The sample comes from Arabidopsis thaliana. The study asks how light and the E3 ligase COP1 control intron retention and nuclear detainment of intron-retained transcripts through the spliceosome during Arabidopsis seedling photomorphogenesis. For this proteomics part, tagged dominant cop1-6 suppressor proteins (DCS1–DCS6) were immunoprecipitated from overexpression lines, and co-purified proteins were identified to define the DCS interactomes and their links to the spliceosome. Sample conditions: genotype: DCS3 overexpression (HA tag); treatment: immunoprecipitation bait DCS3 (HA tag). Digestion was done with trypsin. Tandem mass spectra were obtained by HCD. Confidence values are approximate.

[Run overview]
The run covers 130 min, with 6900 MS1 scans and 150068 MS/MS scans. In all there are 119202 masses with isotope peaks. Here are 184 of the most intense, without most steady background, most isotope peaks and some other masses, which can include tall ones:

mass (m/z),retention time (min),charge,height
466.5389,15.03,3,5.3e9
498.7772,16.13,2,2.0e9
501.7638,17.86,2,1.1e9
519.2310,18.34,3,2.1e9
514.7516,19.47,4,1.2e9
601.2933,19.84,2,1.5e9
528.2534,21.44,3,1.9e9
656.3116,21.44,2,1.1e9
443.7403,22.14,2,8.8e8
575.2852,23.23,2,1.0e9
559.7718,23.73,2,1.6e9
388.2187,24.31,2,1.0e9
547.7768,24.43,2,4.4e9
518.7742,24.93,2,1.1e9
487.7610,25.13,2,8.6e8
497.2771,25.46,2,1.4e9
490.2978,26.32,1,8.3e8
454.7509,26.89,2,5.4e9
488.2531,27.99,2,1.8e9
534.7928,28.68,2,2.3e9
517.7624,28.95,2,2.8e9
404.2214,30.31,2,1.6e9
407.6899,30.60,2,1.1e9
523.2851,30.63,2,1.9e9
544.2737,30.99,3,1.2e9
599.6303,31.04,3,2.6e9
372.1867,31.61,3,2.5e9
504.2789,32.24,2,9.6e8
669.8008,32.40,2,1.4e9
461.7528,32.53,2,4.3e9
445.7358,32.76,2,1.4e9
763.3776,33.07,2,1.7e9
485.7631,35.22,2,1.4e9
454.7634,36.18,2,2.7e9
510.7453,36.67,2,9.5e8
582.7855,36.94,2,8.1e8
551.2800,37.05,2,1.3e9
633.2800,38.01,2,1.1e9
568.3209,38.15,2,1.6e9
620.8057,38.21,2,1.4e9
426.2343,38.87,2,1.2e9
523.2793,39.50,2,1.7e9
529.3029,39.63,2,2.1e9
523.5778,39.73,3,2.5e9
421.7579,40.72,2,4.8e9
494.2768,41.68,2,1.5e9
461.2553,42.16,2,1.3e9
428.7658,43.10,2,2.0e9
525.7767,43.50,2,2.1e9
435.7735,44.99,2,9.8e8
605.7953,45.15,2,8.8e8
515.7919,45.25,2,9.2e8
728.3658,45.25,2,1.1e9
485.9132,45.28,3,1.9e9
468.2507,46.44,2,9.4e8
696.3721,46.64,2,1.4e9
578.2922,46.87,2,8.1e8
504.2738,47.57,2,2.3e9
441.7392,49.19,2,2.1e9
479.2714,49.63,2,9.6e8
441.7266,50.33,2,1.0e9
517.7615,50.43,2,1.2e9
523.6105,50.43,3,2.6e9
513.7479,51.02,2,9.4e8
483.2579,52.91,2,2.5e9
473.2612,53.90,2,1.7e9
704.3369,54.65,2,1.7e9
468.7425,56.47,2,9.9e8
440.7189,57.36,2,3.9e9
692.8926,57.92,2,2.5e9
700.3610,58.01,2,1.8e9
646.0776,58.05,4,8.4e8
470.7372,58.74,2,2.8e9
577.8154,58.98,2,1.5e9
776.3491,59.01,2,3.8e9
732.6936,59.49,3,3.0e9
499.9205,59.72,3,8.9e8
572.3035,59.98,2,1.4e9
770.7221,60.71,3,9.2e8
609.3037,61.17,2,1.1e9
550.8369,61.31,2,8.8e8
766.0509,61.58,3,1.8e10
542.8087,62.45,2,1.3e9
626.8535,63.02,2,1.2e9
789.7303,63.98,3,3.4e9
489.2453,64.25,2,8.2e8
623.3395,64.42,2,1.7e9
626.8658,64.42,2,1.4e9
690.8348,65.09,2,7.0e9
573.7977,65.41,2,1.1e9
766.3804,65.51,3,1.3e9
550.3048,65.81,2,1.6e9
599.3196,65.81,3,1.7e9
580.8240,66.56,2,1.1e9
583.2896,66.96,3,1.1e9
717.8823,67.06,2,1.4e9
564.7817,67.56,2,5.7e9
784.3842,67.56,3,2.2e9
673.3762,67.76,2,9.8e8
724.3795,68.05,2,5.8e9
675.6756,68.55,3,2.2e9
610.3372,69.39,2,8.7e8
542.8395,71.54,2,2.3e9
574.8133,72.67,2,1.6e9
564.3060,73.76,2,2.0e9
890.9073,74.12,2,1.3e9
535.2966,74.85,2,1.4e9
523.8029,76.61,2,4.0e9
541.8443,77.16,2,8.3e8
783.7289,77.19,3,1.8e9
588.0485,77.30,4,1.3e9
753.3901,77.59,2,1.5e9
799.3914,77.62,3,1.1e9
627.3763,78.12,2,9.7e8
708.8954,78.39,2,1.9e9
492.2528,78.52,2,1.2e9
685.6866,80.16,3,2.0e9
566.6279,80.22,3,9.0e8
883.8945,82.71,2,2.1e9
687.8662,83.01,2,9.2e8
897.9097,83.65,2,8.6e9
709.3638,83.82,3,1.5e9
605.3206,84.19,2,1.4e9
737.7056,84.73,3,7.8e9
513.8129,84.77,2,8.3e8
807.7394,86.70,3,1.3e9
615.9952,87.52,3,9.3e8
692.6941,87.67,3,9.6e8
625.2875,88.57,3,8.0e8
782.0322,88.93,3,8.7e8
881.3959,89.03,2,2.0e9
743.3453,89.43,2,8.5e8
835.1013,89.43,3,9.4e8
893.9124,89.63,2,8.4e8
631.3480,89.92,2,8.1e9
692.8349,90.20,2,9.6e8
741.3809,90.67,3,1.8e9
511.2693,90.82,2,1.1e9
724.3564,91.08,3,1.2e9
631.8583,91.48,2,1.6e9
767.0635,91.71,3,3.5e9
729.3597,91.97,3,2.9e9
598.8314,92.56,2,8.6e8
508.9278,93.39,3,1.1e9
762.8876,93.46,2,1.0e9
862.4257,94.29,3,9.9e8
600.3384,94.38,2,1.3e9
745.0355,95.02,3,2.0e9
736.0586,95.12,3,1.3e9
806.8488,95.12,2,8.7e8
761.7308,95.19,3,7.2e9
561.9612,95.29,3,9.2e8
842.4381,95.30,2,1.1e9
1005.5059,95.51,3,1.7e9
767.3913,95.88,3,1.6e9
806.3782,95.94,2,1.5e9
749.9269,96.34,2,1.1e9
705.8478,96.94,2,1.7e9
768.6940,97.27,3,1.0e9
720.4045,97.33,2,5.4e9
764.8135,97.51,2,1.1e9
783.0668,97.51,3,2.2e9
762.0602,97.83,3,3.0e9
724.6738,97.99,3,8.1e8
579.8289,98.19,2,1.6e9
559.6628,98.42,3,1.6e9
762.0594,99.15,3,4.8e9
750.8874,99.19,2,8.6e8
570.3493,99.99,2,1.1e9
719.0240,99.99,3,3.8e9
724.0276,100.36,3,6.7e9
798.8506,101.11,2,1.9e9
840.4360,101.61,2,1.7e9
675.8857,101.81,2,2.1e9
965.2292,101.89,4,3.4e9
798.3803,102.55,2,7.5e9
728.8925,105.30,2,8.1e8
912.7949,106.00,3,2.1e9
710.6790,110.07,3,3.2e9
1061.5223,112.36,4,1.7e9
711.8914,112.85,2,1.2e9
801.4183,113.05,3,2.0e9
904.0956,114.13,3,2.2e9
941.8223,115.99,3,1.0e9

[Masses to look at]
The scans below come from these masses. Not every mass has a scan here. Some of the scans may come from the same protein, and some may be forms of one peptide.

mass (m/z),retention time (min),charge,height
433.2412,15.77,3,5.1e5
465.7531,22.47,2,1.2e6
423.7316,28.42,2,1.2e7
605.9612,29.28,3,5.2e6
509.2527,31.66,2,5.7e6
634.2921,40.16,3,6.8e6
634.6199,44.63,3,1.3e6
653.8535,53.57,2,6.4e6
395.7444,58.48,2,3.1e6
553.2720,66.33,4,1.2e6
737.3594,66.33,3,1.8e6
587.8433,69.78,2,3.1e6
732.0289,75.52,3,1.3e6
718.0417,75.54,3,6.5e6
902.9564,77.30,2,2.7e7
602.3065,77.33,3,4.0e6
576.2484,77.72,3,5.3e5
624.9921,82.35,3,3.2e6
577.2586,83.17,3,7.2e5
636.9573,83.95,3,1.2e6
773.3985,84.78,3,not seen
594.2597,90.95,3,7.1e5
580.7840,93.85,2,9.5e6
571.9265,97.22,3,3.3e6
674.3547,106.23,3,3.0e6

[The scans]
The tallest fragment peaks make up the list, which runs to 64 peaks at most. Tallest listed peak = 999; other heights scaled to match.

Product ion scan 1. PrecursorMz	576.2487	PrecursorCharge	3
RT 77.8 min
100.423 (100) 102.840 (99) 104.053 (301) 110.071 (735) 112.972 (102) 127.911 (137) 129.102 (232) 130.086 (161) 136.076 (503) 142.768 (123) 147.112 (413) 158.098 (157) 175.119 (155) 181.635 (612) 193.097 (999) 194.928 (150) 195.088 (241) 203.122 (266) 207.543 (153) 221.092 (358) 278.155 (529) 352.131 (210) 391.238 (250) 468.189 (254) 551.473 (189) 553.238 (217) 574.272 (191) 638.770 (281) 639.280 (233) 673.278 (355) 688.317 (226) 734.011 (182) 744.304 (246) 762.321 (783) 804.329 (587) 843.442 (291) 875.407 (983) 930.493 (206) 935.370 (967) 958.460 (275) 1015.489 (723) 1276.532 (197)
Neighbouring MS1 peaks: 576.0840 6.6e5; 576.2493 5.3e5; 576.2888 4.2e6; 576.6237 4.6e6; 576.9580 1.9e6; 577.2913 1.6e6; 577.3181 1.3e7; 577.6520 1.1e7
Annotated peaks:
m/z 104.053: imm. M
m/z 110.071: imm. H
m/z 136.076: imm. Y
m/z 175.119: y1
m/z 193.097: a2
m/z 221.092: b2
m/z 352.131: b3
m/z 468.189: y7(2+)
m/z 553.238: y9(2+)
m/z 574.272: y4
m/z 638.770: y11(2+)
m/z 804.329: y6
m/z 935.370: y7
m/z 1276.532: y11
Possible peptides:
- GYMVGNGLMDDFHDR (near certain, 99%)
Source protein: Serine carboxypeptidase-like 29 (SCPL29, Q949Q7)
Further peaks fit a co-eluting peptide: HGDFFSALMK [z=2] - y1 147.112, b2 195.088, y3 391.238, b7 762.321, y7 843.442, b8 875.407, y9 1015.489

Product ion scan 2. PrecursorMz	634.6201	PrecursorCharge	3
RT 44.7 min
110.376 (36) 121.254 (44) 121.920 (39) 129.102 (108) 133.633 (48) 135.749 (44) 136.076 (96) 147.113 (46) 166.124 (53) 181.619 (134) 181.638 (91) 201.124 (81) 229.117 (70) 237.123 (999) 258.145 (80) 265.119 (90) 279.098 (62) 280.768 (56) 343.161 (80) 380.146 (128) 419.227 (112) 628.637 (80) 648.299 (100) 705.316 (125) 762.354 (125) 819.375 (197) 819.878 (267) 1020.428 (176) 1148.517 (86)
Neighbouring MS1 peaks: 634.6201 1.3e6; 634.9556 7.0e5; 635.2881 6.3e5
Annotated peaks:
m/z 129.102: y1-18
m/z 136.076: imm. Y
m/z 147.113: y1
m/z 201.124: int DL-28
m/z 229.117: int DL
m/z 237.123: a2
m/z 258.145: y2-17
m/z 265.119: b2
m/z 279.098: int YD
m/z 343.161: int DLN
m/z 380.146: b3
m/z 419.227: y4
m/z 648.299: y6
m/z 705.316: y12(2+)
m/z 819.375: y14(2+)
m/z 819.878: y14(2+) M+1
m/z 1020.428: y9
m/z 1148.517: y10
Possible peptides:
- TYDLNFKEENNN[+0.9840]GSQK (likely, 80%)
- TYDLNFKEEN[+0.9840]NNGSQK (long shot, 10%)
- TYDLNFKEENN[+0.9840]NGSQK (long shot, 10%)
Source protein: Bifunctional enolase 2/transcriptional activator (ENO2, P25696)

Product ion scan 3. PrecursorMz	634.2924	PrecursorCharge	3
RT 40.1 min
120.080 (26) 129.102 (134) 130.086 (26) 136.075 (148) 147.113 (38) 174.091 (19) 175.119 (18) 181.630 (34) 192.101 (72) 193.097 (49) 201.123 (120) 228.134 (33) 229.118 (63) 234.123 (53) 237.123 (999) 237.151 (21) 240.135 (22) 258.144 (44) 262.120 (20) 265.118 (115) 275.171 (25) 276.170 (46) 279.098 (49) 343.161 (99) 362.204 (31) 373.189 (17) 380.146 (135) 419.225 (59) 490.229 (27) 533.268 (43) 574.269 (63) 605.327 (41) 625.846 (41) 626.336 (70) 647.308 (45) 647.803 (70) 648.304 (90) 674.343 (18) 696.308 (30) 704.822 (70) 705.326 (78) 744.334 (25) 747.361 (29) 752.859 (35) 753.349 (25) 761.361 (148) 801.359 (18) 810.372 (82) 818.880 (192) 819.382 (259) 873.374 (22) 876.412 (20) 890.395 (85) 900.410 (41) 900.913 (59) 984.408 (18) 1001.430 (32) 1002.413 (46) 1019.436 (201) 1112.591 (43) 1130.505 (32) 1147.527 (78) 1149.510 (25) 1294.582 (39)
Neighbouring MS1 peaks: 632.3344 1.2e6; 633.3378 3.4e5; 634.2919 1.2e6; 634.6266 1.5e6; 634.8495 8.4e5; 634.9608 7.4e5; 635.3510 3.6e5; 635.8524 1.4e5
Annotated peaks:
m/z 120.080: imm. F
m/z 129.102: y1-18
m/z 130.086: y1-17
m/z 136.075: imm. Y
m/z 147.113: y1
m/z 201.123: int DL-28
m/z 228.134: int LN
m/z 229.118: int DL
m/z 234.123: int NF-28
m/z 237.123: a2
m/z 258.144: y2-17
m/z 262.120: int NF
m/z 265.118: b2
m/z 275.171: y2
m/z 276.170: int FK
m/z 279.098: int YD
m/z 343.161: int DLN
m/z 362.204: y3
m/z 380.146: b3
m/z 419.225: y4
m/z 490.229: int DLNF
m/z 533.268: y5
m/z 574.269: y10(2+)
m/z 647.308: y6
m/z 647.803: y11(2+)
m/z 648.304: y11(2+) M+1
m/z 696.308: y12-17(2+)
m/z 704.822: y12(2+)
m/z 705.326: y12(2+) M+1
m/z 744.334: y7-17
m/z 752.859: y13-17(2+)
m/z 761.361: y7
m/z 810.372: y14-17(2+)
m/z 818.880: y14(2+)
m/z 819.382: y14(2+) M+1
m/z 873.374: y8-17
m/z 890.395: y8
m/z 900.410: y15(2+)
m/z 900.913: y15(2+) M+1
m/z 1001.430: y9-18
m/z 1002.413: y9-17
m/z 1019.436: y9
m/z 1130.505: y10-17
m/z 1147.527: y10
Possible peptides:
- TYDLNFKEENNNGSQK (near certain, 99%)
Source protein: Bifunctional enolase 2/transcriptional activator (ENO2, P25696)

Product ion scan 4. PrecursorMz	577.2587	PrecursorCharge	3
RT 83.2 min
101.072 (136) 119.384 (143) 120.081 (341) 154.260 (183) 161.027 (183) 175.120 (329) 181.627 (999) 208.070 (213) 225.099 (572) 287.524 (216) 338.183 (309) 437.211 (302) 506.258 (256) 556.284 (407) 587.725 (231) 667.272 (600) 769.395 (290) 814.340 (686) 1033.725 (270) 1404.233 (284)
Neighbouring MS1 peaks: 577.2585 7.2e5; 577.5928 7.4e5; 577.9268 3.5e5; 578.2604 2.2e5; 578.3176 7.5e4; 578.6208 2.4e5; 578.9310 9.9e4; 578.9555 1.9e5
Annotated peaks:
m/z 120.081: imm. F
m/z 175.120: y1
m/z 225.099: b2
m/z 338.183: b3
m/z 437.211: y3
m/z 556.284: b5
m/z 667.272: y5
m/z 769.395: b7
m/z 814.340: y6
Possible peptides:
- SHIFAVNM[+15.9949]FDDFDR (near certain, 99%)
Source protein: Eukaryotic translation initiation factor 3 subunit B (TIF3B1, Q9C5Z1)

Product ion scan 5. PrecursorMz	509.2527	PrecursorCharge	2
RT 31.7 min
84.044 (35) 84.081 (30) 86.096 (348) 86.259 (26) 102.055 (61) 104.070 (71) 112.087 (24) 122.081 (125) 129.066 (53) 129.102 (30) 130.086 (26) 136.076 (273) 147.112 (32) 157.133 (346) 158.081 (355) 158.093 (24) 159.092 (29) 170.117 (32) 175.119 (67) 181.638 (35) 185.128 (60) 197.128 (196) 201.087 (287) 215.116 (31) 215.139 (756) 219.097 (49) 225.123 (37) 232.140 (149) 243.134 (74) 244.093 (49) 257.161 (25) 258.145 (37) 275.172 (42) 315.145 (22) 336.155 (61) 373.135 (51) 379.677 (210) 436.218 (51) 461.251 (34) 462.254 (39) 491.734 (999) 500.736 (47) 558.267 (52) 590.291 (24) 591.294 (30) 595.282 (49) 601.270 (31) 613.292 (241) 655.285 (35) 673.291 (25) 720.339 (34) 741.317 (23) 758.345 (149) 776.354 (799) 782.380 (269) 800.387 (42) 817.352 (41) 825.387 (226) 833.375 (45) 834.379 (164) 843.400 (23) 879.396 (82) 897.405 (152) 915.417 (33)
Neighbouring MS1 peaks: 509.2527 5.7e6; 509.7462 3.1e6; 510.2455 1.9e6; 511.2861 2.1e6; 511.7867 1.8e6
Annotated peaks:
m/z 84.044: imm. E-18
m/z 84.081: imm. K-17
m/z 86.096: imm. L/I
m/z 102.055: imm. E
m/z 129.102: y1-18
m/z 130.086: y1-17
m/z 147.112: y1
m/z 157.133: a2
m/z 159.092: imm. W
m/z 185.128: b2
m/z 257.161: y2-18
m/z 258.145: y2-17
m/z 275.172: y2
m/z 461.251: y3
m/z 500.736: parent-17(2+)
m/z 590.291: y4
m/z 833.375: y6
Possible peptides:
- ALNEEWQK (very likely, 90%)
Source protein: a variant or close relative of Eukaryotic translation initiation factor 3 subunit B (TIF3B1, Q9C5Z1)

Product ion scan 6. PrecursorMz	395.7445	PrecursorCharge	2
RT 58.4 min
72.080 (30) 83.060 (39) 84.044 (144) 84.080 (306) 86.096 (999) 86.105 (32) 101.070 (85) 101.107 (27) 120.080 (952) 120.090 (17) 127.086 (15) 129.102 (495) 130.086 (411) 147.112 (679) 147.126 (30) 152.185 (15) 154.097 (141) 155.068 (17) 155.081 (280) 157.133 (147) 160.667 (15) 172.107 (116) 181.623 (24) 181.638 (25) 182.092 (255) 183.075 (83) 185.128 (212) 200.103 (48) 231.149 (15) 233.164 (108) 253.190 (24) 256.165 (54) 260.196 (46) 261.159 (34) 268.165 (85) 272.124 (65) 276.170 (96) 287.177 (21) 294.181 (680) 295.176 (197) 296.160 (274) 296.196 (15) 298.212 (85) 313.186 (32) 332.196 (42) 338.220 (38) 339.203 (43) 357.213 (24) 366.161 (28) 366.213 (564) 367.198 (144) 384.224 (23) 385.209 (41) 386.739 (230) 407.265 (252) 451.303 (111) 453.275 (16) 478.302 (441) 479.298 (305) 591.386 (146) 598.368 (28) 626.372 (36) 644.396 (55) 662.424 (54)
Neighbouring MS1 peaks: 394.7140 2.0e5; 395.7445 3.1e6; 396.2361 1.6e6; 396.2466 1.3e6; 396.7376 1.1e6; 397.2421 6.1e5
Annotated peaks:
m/z 84.044: imm. Q-17
m/z 84.080: imm. K-17
m/z 86.096: imm. L/I
m/z 101.070: a1
m/z 101.107: imm. K
m/z 120.080: imm. F
m/z 129.102: y1-18
m/z 130.086: y1-17
m/z 147.112: y1
m/z 157.133: int AL-28
m/z 172.107: a2
m/z 182.092: b2-18
m/z 183.075: b2-17
m/z 185.128: int AL
m/z 200.103: b2
m/z 233.164: int LF-28
m/z 256.165: int ALA
m/z 261.159: int LF
m/z 276.170: y2-18
m/z 294.181: y2
m/z 295.176: b3-18
m/z 296.160: b3-17
m/z 296.196: y5(2+)
m/z 298.212: int LAL
m/z 313.186: b3
m/z 332.196: int ALF
m/z 366.213: b4-18
m/z 367.198: b4-17
m/z 384.224: b4
m/z 386.739: parent-18(2+)
m/z 407.265: y3
m/z 478.302: y4
m/z 479.298: b5-18
m/z 591.386: y5
m/z 662.424: y6
Possible peptides:
- QALALFK (near certain, 99%)
Source protein: Serine carboxypeptidase-like 29 (SCPL29, Q949Q7)

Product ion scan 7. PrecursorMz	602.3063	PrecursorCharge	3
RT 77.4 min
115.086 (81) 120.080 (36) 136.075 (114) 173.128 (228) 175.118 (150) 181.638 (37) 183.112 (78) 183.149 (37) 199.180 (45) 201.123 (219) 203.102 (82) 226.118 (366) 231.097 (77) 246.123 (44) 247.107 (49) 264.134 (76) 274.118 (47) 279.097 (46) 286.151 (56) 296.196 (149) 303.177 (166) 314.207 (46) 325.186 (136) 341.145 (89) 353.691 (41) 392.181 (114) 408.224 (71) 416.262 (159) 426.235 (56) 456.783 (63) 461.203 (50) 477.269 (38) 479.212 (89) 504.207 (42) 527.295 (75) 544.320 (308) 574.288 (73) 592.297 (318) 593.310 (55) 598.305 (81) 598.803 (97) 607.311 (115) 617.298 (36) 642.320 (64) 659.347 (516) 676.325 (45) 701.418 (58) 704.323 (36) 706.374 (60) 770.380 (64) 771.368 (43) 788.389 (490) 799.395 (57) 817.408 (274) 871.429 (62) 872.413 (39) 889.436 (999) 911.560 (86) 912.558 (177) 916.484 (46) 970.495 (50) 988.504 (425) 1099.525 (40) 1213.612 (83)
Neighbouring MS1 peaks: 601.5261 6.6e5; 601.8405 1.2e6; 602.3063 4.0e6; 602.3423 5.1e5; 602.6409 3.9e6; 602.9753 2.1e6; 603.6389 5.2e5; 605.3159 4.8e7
Annotated peaks:
m/z 136.075: imm. Y
m/z 173.128: a2
m/z 175.118: y1
m/z 183.112: b2-18
m/z 201.123: b2
m/z 203.102: int TE-28
m/z 226.118: int PQ
m/z 231.097: int TE
m/z 279.097: int YD
m/z 286.151: y2-17
m/z 296.196: b3-18
m/z 303.177: y2
m/z 314.207: b3
m/z 325.186: int PQV
m/z 341.145: int DPQ
m/z 392.181: int IYD
m/z 416.262: y3
m/z 426.235: int PQVT
m/z 477.269: b4
m/z 479.212: int SIYD
m/z 504.207: int YDPQ
m/z 527.295: y4-17
m/z 544.320: y4
m/z 574.288: b5-18
m/z 592.297: b5
m/z 598.305: y10-18(2+)
m/z 598.803: y10-17(2+)
m/z 607.311: y10(2+)
m/z 642.320: y5-17
m/z 659.347: y5
m/z 770.380: y6-18
m/z 771.368: y6-17
m/z 788.389: y6
m/z 799.395: b7-18
m/z 817.408: b7
m/z 871.429: y7-18
m/z 872.413: y7-17
m/z 889.436: y7
m/z 916.484: b8
m/z 970.495: y8-18
m/z 988.504: y8
m/z 1213.612: y10
Possible peptides:
- LSIYDPQVTEDQIQR (near certain, 99%)
Source protein: UDP-glucose 6-dehydrogenase 2 (UGD2, Q9LIA8)

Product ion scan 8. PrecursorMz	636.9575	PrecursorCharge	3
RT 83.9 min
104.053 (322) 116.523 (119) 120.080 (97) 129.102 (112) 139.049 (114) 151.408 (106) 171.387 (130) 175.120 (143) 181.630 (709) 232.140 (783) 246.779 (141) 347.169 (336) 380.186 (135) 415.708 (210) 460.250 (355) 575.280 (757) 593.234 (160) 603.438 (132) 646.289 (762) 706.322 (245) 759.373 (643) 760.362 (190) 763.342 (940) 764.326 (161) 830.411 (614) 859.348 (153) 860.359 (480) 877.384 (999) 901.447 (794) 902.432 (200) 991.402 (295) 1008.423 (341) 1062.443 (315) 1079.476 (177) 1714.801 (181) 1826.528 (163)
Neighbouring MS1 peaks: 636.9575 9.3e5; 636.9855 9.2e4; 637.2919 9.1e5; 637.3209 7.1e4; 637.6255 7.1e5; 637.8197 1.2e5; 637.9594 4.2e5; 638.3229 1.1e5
Annotated peaks:
m/z 104.053: imm. M
m/z 175.120: y1
m/z 232.140: y2
m/z 347.169: y3
m/z 380.186: b7(2+)
m/z 415.708: b8(2+)
m/z 460.250: y4
m/z 575.280: y5
m/z 646.289: b6
m/z 706.322: y6
m/z 759.373: b7
m/z 763.342: y7
m/z 830.411: b8
m/z 860.359: y8-17
m/z 877.384: y8
m/z 901.447: b9
m/z 991.402: y9-17
m/z 1008.423: y9
m/z 1062.443: y10-17
Possible peptides:
- KAMDEAIAAMNGMDLDGR (near certain, 99%)
Source protein: Glycine-rich RNA-binding protein RZ1A (RZ1A, Q9LIN3)

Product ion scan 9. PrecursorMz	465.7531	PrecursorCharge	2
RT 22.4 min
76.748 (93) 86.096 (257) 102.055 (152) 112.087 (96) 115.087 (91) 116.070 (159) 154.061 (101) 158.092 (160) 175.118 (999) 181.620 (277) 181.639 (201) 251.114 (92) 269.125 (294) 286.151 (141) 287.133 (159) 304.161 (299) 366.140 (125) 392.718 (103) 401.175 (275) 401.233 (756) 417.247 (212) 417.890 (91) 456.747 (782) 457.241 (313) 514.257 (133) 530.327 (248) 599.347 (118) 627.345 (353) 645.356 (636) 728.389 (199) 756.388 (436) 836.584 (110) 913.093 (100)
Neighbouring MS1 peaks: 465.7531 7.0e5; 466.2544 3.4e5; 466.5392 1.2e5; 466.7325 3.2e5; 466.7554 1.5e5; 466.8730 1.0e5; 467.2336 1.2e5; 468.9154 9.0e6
Annotated peaks:
m/z 86.096: imm. L/I
m/z 102.055: a1
m/z 112.087: imm. R-17
m/z 158.092: y1-17
m/z 175.118: y1
m/z 269.125: b2-17
m/z 286.151: b2
m/z 287.133: y2-17
m/z 304.161: y2
m/z 392.718: y6-17(2+)
m/z 401.175: b3
m/z 401.233: y6(2+)
m/z 417.247: y3
m/z 456.747: parent-18(2+)
m/z 457.241: parent-17(2+)
m/z 514.257: b4
m/z 530.327: y4
m/z 599.347: a5
m/z 627.345: b5
m/z 645.356: y5
m/z 728.389: a6
m/z 756.388: b6
Possible peptides:
- ERDLLER (near certain, 98%)
Source protein: a variant or close relative of Acyl-coenzyme A oxidase 3, peroxisomal (ACX3, P0CZ23)

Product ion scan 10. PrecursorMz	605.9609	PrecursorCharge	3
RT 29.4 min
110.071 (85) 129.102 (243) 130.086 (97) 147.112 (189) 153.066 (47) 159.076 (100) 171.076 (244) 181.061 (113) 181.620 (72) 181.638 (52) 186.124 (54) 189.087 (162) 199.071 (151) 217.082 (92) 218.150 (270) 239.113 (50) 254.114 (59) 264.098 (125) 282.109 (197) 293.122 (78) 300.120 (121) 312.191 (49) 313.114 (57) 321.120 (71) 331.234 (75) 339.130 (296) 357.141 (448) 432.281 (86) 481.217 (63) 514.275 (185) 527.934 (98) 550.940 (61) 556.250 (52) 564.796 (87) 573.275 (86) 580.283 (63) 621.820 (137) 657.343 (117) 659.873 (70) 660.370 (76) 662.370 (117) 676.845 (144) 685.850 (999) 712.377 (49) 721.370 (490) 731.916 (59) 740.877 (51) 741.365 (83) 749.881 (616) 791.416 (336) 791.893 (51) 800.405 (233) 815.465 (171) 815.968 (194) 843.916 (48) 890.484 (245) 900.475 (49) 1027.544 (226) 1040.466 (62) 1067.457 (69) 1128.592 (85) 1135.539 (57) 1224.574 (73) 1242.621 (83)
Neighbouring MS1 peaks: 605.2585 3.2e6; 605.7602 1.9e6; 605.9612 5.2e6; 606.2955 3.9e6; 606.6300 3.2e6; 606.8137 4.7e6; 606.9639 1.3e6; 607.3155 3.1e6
Annotated peaks:
m/z 110.071: imm. H
m/z 129.102: y1-18
m/z 130.086: y1-17
m/z 147.112: y1
m/z 159.076: int TG
m/z 189.087: a2
m/z 199.071: b2-18
m/z 217.082: b2
m/z 218.150: y2
m/z 239.113: int TH
m/z 300.120: b3-18
m/z 331.234: y3
m/z 357.141: b4-18
m/z 432.281: y4
m/z 514.275: y9(2+)
m/z 564.796: y10(2+)
m/z 621.820: y11(2+)
m/z 657.343: y12(2+)
m/z 662.370: y6
m/z 676.845: y13-18(2+)
m/z 685.850: y13(2+)
m/z 721.370: y14(2+)
m/z 740.877: y15-18(2+)
m/z 741.365: y15-17(2+)
m/z 749.881: y15(2+)
m/z 791.416: y7
m/z 791.893: y16-17(2+)
m/z 800.405: y16(2+)
m/z 843.916: y17(2+)
m/z 890.484: y8
m/z 1027.544: y9
m/z 1128.592: y10
m/z 1242.621: y11
Possible peptides:
- ESTGAGANTHVETETLAK (near certain, 99%)
Source protein: Vacuolar protein sorting-associated protein 26A (VPS26A, Q9FJD0) (or a close relative)

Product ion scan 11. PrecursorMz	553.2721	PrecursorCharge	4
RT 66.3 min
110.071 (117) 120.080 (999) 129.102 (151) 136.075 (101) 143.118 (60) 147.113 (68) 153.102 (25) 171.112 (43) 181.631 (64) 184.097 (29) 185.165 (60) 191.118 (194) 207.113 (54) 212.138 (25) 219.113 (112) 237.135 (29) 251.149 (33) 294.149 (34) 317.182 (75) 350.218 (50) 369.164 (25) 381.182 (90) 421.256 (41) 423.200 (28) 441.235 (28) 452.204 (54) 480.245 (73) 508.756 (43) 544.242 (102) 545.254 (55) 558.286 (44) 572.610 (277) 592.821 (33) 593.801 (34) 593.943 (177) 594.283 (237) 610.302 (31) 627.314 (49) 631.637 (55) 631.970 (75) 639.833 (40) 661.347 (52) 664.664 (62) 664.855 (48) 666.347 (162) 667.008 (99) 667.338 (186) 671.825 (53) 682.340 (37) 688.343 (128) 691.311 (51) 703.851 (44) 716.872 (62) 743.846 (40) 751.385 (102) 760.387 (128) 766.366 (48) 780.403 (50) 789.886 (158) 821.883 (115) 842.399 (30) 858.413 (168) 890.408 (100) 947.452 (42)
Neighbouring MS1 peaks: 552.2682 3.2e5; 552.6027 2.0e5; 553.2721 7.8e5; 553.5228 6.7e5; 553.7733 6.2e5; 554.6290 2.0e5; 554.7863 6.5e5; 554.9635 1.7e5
Annotated peaks:
m/z 110.071: imm. H
m/z 120.080: imm. F
m/z 129.102: y1-18
m/z 136.075: imm. Y
m/z 143.118: int AV-28
m/z 147.113: y1
m/z 171.112: int AV
m/z 191.118: a2
m/z 219.113: b2
m/z 251.149: int IH
m/z 294.149: y2
m/z 317.182: y3-64
m/z 350.218: int VIH
m/z 381.182: y3
m/z 421.256: int AVIH
m/z 423.200: int IHGD
m/z 480.245: y4-64
m/z 544.242: y4
m/z 545.254: y9(2+)
m/z 593.943: y15(3+)
m/z 627.314: y5-64
m/z 631.637: y16(3+)
m/z 631.970: y16(3+) M+1
m/z 639.833: y11-64(2+)
m/z 664.664: y17(3+)
m/z 667.338: b12(2+)
m/z 671.825: y11(2+)
m/z 688.343: y18(3+)
m/z 691.311: y5
m/z 716.872: b13(2+)
m/z 751.385: b14-18(2+)
m/z 760.387: b14(2+)
m/z 789.886: y14-64(2+)
m/z 821.883: y14(2+)
m/z 858.413: y15-64(2+)
m/z 890.408: y15(2+)
Possible peptides:
- FAVIHGDQPRPDVSFYSM[+15.9949]K (near certain, 99%)
Source protein: Eukaryotic translation initiation factor 3 subunit B (TIF3B1, Q9C5Z1)

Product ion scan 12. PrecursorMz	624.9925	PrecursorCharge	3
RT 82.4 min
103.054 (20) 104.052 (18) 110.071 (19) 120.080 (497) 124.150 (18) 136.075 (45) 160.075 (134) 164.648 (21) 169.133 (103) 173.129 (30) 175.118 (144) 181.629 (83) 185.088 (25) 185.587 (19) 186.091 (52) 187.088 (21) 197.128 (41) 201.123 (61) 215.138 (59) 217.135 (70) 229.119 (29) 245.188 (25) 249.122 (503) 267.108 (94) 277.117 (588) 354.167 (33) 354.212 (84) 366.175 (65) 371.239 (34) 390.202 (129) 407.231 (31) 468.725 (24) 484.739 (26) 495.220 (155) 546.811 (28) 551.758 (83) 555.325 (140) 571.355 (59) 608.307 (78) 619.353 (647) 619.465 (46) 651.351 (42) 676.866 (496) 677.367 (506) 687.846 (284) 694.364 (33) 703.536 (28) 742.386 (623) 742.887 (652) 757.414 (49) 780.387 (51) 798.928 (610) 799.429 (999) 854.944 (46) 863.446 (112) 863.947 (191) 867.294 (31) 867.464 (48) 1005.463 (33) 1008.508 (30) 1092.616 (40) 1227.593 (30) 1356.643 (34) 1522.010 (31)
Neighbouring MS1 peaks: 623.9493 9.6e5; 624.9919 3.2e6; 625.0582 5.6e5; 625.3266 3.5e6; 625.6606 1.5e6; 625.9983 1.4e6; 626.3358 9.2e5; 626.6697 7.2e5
Annotated peaks:
m/z 104.052: imm. M
m/z 120.080: imm. F
m/z 169.133: int PV-28
m/z 173.129: int SI-28
m/z 175.118: y1
m/z 197.128: int PV
m/z 201.123: int SI
m/z 249.122: a2
m/z 277.117: b2
m/z 354.212: y3-17
m/z 371.239: y3
m/z 390.202: b3
m/z 546.811: y10-17(2+)
m/z 555.325: y10(2+)
m/z 571.355: y5
m/z 619.353: y12(2+)
m/z 676.866: y13(2+)
m/z 677.367: y13(2+) M+1
m/z 742.386: y14(2+)
m/z 742.887: y14(2+) M+1
m/z 757.414: y7
m/z 798.928: y15(2+)
m/z 799.429: y15(2+) M+1
m/z 854.944: y16-17(2+)
m/z 863.446: y16(2+)
m/z 863.947: y16(2+) M+1
m/z 1092.616: y10-17
Possible peptides:
- FELMDGAPVRGESIPVR (near certain, 99%)
Source protein: Vacuolar protein sorting-associated protein 26A (VPS26A, Q9FJD0)

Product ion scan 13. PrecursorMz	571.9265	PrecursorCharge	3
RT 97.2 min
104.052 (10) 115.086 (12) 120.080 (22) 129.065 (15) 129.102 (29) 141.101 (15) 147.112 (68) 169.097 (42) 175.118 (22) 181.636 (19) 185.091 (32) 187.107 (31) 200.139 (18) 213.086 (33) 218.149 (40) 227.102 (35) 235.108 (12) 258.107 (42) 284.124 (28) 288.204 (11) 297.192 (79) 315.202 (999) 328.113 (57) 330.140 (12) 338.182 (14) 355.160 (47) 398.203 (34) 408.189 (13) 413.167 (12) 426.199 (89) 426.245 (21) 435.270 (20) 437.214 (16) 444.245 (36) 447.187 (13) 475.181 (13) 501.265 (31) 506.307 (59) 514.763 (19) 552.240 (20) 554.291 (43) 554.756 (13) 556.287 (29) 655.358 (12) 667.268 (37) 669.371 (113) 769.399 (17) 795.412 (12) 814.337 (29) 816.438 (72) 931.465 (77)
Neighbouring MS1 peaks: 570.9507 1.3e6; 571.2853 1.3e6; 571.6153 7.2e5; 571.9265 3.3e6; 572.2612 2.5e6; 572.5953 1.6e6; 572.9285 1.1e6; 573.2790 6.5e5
Relative to scan 4, this peptide measures about 16.00 Da lighter. The peaks in common include scan 4's b3, b5, b7, y1, y3, y5 and y6.
Annotated peaks:
m/z 104.052: imm. M
m/z 120.080: imm. F
m/z 175.118: y1
m/z 338.182: b3
m/z 437.214: y3
m/z 552.240: y4
m/z 556.287: b5
m/z 655.358: b6
m/z 667.268: y5
m/z 769.399: b7
m/z 814.337: y6
Possible peptides:
- SHIFAVNMFDDFDR (very likely, 90%)
Source protein: Eukaryotic translation initiation factor 3 subunit B (TIF3B1, Q9C5Z1)

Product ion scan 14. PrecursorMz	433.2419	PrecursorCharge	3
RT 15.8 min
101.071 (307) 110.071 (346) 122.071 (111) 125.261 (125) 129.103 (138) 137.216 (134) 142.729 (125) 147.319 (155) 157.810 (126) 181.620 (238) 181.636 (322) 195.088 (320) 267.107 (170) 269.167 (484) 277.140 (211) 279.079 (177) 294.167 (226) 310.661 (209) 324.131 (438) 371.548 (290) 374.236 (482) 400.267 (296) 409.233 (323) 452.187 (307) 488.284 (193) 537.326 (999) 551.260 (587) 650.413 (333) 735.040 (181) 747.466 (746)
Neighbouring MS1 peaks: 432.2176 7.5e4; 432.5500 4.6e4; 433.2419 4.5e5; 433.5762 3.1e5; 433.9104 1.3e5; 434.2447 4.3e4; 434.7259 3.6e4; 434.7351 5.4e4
Annotated peaks:
m/z 101.071: a2
m/z 110.071: imm. H
m/z 129.103: y1-18
m/z 195.088: int GH
m/z 269.167: y4(2+)
m/z 294.167: int HR
m/z 324.131: int GHE
m/z 371.548: y9(3+)
m/z 374.236: y6(2+)
m/z 400.267: y3
m/z 452.187: b5
m/z 488.284: y8(2+)
m/z 537.326: y4
m/z 551.260: b6
m/z 650.413: y5
m/z 747.466: y6
Possible peptides:
- GAGHEVPLHRPK (near certain, 99%)
Source protein: Serine carboxypeptidase-like 29 (SCPL29, Q949Q7)

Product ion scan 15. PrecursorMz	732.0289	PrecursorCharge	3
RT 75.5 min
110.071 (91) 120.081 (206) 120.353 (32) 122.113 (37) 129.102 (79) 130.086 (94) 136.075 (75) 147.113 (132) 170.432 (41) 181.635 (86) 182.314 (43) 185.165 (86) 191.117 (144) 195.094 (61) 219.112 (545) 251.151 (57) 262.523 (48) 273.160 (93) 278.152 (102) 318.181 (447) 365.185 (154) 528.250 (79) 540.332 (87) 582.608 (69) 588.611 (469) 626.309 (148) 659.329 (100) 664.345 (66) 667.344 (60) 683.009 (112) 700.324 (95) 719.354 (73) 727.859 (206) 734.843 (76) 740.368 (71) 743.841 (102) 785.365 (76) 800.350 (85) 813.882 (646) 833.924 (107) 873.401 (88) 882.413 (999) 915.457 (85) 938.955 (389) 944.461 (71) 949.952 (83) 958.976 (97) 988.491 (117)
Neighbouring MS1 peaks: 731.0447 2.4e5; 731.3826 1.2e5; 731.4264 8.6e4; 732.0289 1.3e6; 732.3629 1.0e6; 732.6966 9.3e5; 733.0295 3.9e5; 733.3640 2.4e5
Compared with scan 11, this peptide measures about 15.99 Da lighter. The peaks in common include scan 11's b2, b12(2+) and y1. Shifted by that mass, divided by the ion's charge: that scan's y2 to 278.152, y3 to 365.185, y4 to 528.250, y14(2+) to 813.882, y15(2+) to 882.413.
Annotated peaks:
m/z 110.071: imm. H
m/z 120.081: imm. F
m/z 129.102: y1-18
m/z 130.086: y1-17
m/z 136.075: imm. Y
m/z 147.113: y1
m/z 191.117: a2
m/z 219.112: b2
m/z 251.151: int IH
m/z 278.152: y2
m/z 318.181: b3
m/z 365.185: y3
m/z 528.250: y4
m/z 626.309: y16(3+)
m/z 659.329: y17(3+)
m/z 667.344: b12(2+)
m/z 683.009: y18(3+)
m/z 719.354: y12-17(2+)
m/z 727.859: y12(2+)
m/z 740.368: b7
m/z 785.365: y13(2+)
m/z 813.882: y14(2+)
m/z 833.924: b15(2+)
m/z 873.401: y15-18(2+)
m/z 882.413: y15(2+)
m/z 915.457: b16(2+)
m/z 938.955: y16(2+)
m/z 949.952: b17-18(2+)
m/z 958.976: b17(2+)
m/z 988.491: y17(2+)
Possible peptides:
- FAVIHGDQPRPDVSFYSMK (near certain, 99%)
Source protein: Eukaryotic translation initiation factor 3 subunit B (TIF3B1, Q9C5Z1)

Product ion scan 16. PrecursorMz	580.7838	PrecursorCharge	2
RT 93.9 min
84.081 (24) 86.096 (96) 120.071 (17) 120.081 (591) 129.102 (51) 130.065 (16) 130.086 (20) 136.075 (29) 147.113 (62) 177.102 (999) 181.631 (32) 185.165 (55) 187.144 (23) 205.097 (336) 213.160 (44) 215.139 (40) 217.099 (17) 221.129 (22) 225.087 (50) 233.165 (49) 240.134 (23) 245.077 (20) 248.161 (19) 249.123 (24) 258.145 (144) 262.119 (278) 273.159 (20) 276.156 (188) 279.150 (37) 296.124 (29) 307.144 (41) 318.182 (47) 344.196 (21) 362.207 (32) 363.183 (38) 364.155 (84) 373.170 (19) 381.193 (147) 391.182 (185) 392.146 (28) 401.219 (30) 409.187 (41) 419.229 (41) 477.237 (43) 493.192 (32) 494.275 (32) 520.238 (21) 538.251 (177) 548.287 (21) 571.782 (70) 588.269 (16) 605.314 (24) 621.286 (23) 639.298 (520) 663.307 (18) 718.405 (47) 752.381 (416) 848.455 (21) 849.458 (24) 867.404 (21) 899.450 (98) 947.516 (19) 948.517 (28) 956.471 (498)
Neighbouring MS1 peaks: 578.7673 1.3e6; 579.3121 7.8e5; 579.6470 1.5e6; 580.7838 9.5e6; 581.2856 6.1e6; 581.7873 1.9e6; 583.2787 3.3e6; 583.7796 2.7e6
Annotated peaks:
m/z 84.081: imm. K-17
m/z 86.096: imm. L/I
m/z 120.081: imm. F
m/z 129.102: y1-18
m/z 130.086: y1-17
m/z 147.113: y1
m/z 177.102: a2
m/z 187.144: int IT-28
m/z 205.097: b2
m/z 215.139: int IT
m/z 221.129: int TF-28
m/z 245.077: int DE
m/z 249.123: int TF
m/z 258.145: y2-18
m/z 262.119: b3
m/z 276.156: y2
m/z 318.182: int GFI
m/z 344.196: int FIT-18
m/z 362.207: int FIT
m/z 373.170: y3-18
m/z 381.193: a4
m/z 391.182: y3
m/z 392.146: int FDE
m/z 409.187: b4
m/z 419.229: int GFIT
m/z 477.237: int ITFD
m/z 493.192: int TFDE
m/z 520.238: y4-18
m/z 538.251: y4
m/z 571.782: parent-18(2+)
m/z 605.314: b6-18
m/z 621.286: y5-18
m/z 639.298: y5
m/z 752.381: y6
m/z 867.404: b8-18
m/z 899.450: y7
m/z 956.471: y8
Possible peptides:
- GFGFITFDEK (near certain, 99%)
Source protein: Glycine-rich RNA-binding protein RZ1A (RZ1A, Q9LIN3)

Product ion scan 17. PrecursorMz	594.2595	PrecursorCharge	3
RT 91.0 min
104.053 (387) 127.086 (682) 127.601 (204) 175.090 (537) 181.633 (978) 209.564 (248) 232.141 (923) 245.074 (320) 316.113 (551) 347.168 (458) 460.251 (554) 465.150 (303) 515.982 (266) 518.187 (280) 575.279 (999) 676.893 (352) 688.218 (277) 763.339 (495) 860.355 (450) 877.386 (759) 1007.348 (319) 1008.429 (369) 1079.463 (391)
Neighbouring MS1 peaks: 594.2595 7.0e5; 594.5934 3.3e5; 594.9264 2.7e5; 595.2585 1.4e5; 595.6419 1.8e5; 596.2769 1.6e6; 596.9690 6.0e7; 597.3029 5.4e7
Compared with scan 8, this peptide measures about 128.09 Da lighter. The peaks in common include scan 8's y2, y3, y4, y5, y7, y8 and y9. Shifted by that mass: scan 8's b6 to 518.187 (b5 here).
Annotated peaks:
m/z 104.053: imm. M
m/z 175.090: a2
m/z 232.141: y2
m/z 316.113: int DEA
m/z 347.168: y3
m/z 460.251: y4
m/z 518.187: b5
m/z 575.279: y5
m/z 763.339: y7
m/z 860.355: y8-17
m/z 877.386: y8
m/z 1008.429: y9
m/z 1079.463: y10
Possible peptides:
- AMDEAIAAMNGMDLDGR (near certain, 99%)
Source protein: Glycine-rich RNA-binding protein RZ1A (RZ1A, Q9LIN3)

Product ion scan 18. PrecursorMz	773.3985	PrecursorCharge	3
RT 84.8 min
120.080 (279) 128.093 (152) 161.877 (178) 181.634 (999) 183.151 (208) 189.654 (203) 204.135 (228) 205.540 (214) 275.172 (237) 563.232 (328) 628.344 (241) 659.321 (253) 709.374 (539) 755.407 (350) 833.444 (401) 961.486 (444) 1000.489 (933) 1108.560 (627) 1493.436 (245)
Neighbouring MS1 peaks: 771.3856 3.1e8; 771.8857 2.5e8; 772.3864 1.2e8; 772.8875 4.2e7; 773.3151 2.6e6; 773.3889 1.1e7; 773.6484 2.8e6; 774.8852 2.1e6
Annotated peaks:
m/z 120.080: imm. F
m/z 204.135: y2
m/z 275.172: y3
m/z 755.407: b7
m/z 833.444: y8
m/z 1000.489: b9
m/z 1108.560: y10
Possible peptides:
- KDNGQIVMNPLFQSQETIAGK (very likely, 90%)
Source protein: Vacuolar protein sorting-associated protein 26A (VPS26A, Q9FJD0)

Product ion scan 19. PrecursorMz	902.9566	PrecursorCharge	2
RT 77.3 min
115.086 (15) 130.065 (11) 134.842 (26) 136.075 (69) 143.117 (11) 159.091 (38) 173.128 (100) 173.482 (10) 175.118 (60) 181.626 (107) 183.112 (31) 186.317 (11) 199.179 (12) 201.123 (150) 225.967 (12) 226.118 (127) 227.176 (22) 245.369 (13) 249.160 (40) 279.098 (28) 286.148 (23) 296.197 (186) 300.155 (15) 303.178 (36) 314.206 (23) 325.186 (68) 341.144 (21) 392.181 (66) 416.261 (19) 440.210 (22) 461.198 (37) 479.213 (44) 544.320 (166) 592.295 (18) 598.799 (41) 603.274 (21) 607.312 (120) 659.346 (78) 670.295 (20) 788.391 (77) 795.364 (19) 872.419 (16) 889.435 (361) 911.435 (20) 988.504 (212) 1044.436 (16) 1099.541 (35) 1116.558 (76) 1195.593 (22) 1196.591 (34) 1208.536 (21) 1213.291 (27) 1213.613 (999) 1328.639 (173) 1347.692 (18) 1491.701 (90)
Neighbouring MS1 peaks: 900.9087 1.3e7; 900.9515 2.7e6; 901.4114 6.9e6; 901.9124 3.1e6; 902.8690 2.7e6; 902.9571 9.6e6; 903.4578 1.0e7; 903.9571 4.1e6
The same neutral mass as scan 7, at another charge and at about the same time. Shared peaks include scan 7's y3, y4, y5, y6, y7, y8, y10 and y10(2+).
Annotated peaks:
m/z 136.075: imm. Y
m/z 173.128: a2
m/z 175.118: y1
m/z 183.112: b2-18
m/z 201.123: b2
m/z 226.118: int PQ
m/z 279.098: int YD
m/z 286.148: y2-17
m/z 296.197: b3-18
m/z 303.178: y2
m/z 314.206: b3
m/z 325.186: int PQV
m/z 341.144: int DPQ
m/z 392.181: int IYD
m/z 416.261: y3
m/z 440.210: int DPQV
m/z 479.213: int SIYD
m/z 544.320: y4
m/z 592.295: b5
m/z 598.799: y10-17(2+)
m/z 607.312: y10(2+)
m/z 659.346: y5
m/z 788.391: y6
m/z 889.435: y7
m/z 988.504: y8
m/z 1099.541: y9-17
m/z 1116.558: y9
m/z 1195.593: y10-18
m/z 1196.591: y10-17
m/z 1213.613: y10
m/z 1328.639: y11
m/z 1491.701: y12
Possible peptides:
- LSIYDPQVTEDQIQR (near certain, 99%)
Source protein: UDP-glucose 6-dehydrogenase 2 (UGD2, Q9LIA8)

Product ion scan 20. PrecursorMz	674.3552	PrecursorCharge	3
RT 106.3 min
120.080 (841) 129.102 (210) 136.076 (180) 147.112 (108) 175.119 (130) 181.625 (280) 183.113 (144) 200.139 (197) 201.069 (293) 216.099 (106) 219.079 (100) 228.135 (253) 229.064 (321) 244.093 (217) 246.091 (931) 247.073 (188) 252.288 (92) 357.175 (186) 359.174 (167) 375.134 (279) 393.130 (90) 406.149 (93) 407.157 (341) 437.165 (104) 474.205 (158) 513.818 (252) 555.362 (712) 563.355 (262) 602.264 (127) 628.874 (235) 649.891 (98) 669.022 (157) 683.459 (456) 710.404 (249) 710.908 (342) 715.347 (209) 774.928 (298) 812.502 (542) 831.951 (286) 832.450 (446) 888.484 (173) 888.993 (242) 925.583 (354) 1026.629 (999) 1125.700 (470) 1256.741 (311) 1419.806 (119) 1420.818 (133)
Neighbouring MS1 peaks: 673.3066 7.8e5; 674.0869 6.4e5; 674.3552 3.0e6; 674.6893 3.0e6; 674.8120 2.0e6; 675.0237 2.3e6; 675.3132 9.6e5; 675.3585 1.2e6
Annotated peaks:
m/z 136.076: imm. Y
m/z 175.119: y1
m/z 200.139: int NL-28
m/z 216.099: int NE-28
m/z 228.135: int NL
m/z 229.064: b2-17
m/z 244.093: int NE
m/z 246.091: b2
m/z 357.175: int LNE
m/z 359.174: b3
m/z 407.157: int NEY
m/z 513.818: y9(2+)
m/z 555.362: y5
m/z 563.355: y10(2+)
m/z 602.264: b5
m/z 628.874: y11(2+)
m/z 683.459: y6
m/z 710.404: y12(2+)
m/z 710.908: y12(2+) M+1
m/z 774.928: y13(2+)
m/z 812.502: y7
m/z 831.951: y14(2+)
m/z 832.450: y14(2+) M+1
m/z 888.484: y15(2+)
m/z 888.993: y15(2+) M+1
m/z 925.583: y8
m/z 1026.629: y9
m/z 1125.700: y10
m/z 1256.741: y11
m/z 1419.806: y12
m/z 1420.818: y12 M+1
Possible peptides:
- MNLNEYMVTLEKPLGIR (near certain, 99%)
Source protein: Phosphoglucan phosphatase LSF1, chloroplastic (LSF1, F4J117)

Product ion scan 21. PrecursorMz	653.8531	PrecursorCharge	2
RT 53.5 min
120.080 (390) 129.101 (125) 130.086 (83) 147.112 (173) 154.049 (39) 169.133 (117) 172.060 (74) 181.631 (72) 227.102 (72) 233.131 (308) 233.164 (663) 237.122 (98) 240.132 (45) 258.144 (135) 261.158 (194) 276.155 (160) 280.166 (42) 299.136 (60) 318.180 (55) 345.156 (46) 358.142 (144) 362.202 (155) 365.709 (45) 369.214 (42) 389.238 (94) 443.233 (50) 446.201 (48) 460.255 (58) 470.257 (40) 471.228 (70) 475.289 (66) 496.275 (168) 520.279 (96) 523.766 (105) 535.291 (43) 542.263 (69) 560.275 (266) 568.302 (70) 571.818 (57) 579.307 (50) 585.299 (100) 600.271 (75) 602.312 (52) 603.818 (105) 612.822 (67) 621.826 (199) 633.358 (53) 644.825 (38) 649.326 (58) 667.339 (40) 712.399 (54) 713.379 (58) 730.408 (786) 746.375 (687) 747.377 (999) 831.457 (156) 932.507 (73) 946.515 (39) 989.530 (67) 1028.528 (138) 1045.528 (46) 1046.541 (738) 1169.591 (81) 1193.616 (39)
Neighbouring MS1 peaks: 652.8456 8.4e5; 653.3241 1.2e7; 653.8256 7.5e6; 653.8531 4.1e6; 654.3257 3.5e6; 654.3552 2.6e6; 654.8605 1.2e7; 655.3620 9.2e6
Annotated peaks:
m/z 120.080: imm. F
m/z 129.101: y1-18
m/z 130.086: y1-17
m/z 147.112: y1
m/z 233.164: a2
m/z 261.158: b2
m/z 318.180: b3
m/z 362.202: y3
m/z 365.709: y7(2+)
m/z 369.214: int PGTI
m/z 470.257: int PGTIT
m/z 475.289: y4
m/z 633.358: y6
m/z 712.399: y7-18
m/z 713.379: y7-17
m/z 730.408: y7
m/z 831.457: y8
m/z 932.507: y9
m/z 989.530: y10
m/z 1028.528: b11-18
m/z 1046.541: b11
m/z 1193.616: y12
Possible peptides:
- LFGGTTPGTITNK (near certain, 99%)
Source protein: AT0ZI1 protein (ATOZI1, Q38842)

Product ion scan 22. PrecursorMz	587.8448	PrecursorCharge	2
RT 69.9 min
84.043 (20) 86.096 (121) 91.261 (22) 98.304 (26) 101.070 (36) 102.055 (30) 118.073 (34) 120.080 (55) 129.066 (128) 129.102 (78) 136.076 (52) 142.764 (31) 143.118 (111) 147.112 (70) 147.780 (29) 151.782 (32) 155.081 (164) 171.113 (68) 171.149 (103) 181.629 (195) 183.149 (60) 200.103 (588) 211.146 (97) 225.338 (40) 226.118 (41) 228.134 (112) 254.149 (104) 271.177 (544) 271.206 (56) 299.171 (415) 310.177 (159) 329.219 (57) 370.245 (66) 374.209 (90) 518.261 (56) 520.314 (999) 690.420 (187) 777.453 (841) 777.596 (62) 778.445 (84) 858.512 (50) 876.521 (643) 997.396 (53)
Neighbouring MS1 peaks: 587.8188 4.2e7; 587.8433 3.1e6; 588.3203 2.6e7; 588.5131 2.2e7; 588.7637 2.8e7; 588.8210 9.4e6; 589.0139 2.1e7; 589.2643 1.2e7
Annotated peaks:
m/z 86.096: imm. L/I
m/z 101.070: a2
m/z 129.066: b2
m/z 129.102: y1-18
m/z 136.076: imm. Y
m/z 143.118: int AV-28
m/z 147.112: y1
m/z 171.113: int AV
m/z 183.149: int IP-28
m/z 200.103: b3
m/z 211.146: int IP
m/z 228.134: int GAV
m/z 271.177: a4
m/z 299.171: b4
m/z 310.177: y2
m/z 374.209: int PLY
m/z 520.314: y4
m/z 690.420: y6
m/z 777.453: y7
m/z 858.512: y8-18
m/z 876.521: y8
Possible peptides:
- AGAVVSGIPLYK (near certain, 99%)
Source protein: Bifunctional enolase 2/transcriptional activator (ENO2, P25696)

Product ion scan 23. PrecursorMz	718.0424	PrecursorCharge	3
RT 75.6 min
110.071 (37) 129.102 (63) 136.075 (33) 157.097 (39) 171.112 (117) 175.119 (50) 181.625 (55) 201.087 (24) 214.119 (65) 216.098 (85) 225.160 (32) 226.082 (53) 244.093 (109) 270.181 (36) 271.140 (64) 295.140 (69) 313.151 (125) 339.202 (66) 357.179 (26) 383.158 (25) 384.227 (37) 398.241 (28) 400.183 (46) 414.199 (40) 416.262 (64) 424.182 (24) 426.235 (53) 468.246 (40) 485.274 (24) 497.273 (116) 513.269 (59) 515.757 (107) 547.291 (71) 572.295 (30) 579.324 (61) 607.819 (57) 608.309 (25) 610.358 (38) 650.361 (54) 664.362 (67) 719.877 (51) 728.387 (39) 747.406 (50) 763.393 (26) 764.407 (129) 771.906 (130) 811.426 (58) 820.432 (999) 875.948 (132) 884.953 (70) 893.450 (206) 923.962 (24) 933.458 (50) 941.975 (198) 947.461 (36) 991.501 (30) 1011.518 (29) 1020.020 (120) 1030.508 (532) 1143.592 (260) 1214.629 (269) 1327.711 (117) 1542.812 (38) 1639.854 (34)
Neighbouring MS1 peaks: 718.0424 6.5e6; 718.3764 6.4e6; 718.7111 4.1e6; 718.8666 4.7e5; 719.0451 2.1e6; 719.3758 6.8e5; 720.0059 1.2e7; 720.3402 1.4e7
Annotated peaks:
m/z 110.071: imm. H
m/z 129.102: int GV-28
m/z 136.075: imm. Y
m/z 157.097: int GV
m/z 171.112: b2
m/z 175.119: y1
m/z 214.119: int VN
m/z 216.098: int SQ
m/z 226.082: int NE-18
m/z 244.093: int NE
m/z 270.181: b3
m/z 271.140: int GVN
m/z 295.140: int PSQ-18
m/z 313.151: int PSQ
m/z 384.227: b4
m/z 400.183: int GVNE
m/z 416.262: y4
m/z 426.235: int PSQL
m/z 485.274: a5
m/z 497.273: int PSQLA
m/z 513.269: b5
m/z 515.757: y9(2+)
m/z 572.295: y10(2+)
m/z 579.324: y5
m/z 607.819: y11(2+)
m/z 610.358: int PSQLAI
m/z 650.361: y6
m/z 664.362: y12(2+)
m/z 719.877: y13-17(2+)
m/z 728.387: y13(2+)
m/z 763.393: y14-17(2+)
m/z 764.407: y7
m/z 771.906: y14(2+)
m/z 811.426: y15-18(2+)
m/z 820.432: y15(2+)
m/z 875.948: y16-18(2+)
m/z 884.953: y16(2+)
m/z 893.450: y8
m/z 933.458: y17-17(2+)
m/z 941.975: y17(2+)
m/z 991.501: y18(2+)
m/z 1011.518: y19-17(2+)
m/z 1020.020: y19(2+)
m/z 1030.508: y9
m/z 1143.592: y10
m/z 1214.629: y11
m/z 1327.711: y12
m/z 1542.812: y14
m/z 1639.854: y15
Possible peptides:
- IGVNEPSQLAIHENAYGLAR (near certain, 99%)
Source protein: Fructose-bisphosphate aldolase 6, cytosolic (FBA6, Q9SJQ9)

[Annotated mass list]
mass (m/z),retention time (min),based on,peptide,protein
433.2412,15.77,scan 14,GAGHEVPLHRPK,SCPL29
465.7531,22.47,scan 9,ERDLLER,a variant or close relative of ACX3
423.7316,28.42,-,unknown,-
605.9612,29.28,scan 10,ESTGAGANTHVETETLAK,VPS26A (or a close relative)
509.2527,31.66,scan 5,ALNEEWQK,a variant or close relative of TIF3B1
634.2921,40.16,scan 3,TYDLNFKEENNNGSQK,ENO2
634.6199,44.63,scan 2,TYDLNFKEENNN[+0.9840]GSQK (site uncertain),ENO2
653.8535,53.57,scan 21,LFGGTTPGTITNK,ATOZI1
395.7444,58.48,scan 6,QALALFK,SCPL29
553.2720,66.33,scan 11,FAVIHGDQPRPDVSFYSM[+15.9949]K,TIF3B1
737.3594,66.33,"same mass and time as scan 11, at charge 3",FAVIHGDQPRPDVSFYSM[+15.9949]K,TIF3B1
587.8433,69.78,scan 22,AGAVVSGIPLYK,ENO2
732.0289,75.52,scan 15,FAVIHGDQPRPDVSFYSMK,TIF3B1
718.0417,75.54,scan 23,IGVNEPSQLAIHENAYGLAR,FBA6
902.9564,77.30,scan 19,LSIYDPQVTEDQIQR,UGD2
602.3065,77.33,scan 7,LSIYDPQVTEDQIQR,UGD2
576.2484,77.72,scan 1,GYMVGNGLMDDFHDR,SCPL29
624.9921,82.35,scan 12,FELMDGAPVRGESIPVR,VPS26A
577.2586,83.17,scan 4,SHIFAVNM[+15.9949]FDDFDR,TIF3B1
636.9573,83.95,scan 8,KAMDEAIAAMNGMDLDGR,RZ1A
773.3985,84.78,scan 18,KDNGQIVMNPLFQSQETIAGK,VPS26A
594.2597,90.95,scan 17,AMDEAIAAMNGMDLDGR,RZ1A
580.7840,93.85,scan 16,GFGFITFDEK,RZ1A
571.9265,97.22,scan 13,SHIFAVNMFDDFDR,TIF3B1
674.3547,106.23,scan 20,MNLNEYMVTLEKPLGIR,LSF1

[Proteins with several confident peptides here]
- Scans 1, 6 and 14: 3 peptides of Serine carboxypeptidase-like 29 (SCPL29, Q949Q7). These scans cover residues 215-229 and 435-453 of its 479 residues.
- Scans 2, 3 and 22: 2 peptides of Bifunctional enolase 2/transcriptional activator (ENO2, P25696). These scans cover residues 126-137 and 262-277 of its 444 residues.
- Scans 4, 5, 11, 13 and 15: 3 peptides of Eukaryotic translation initiation factor 3 subunit B (TIF3B1, Q9C5Z1) or of its close relatives.
- Scans 8, 16 and 17: 3 peptides of Glycine-rich RNA-binding protein RZ1A (RZ1A, Q9LIN3). These scans cover residues 49-76 of its 245 residues.
- Scans 10, 12 and 18: 3 peptides of Vacuolar protein sorting-associated protein 26A (VPS26A, Q9FJD0). These scans cover residues 31-51 and 215-249 of its 302 residues. 1 of the peptides could also come from a close relative.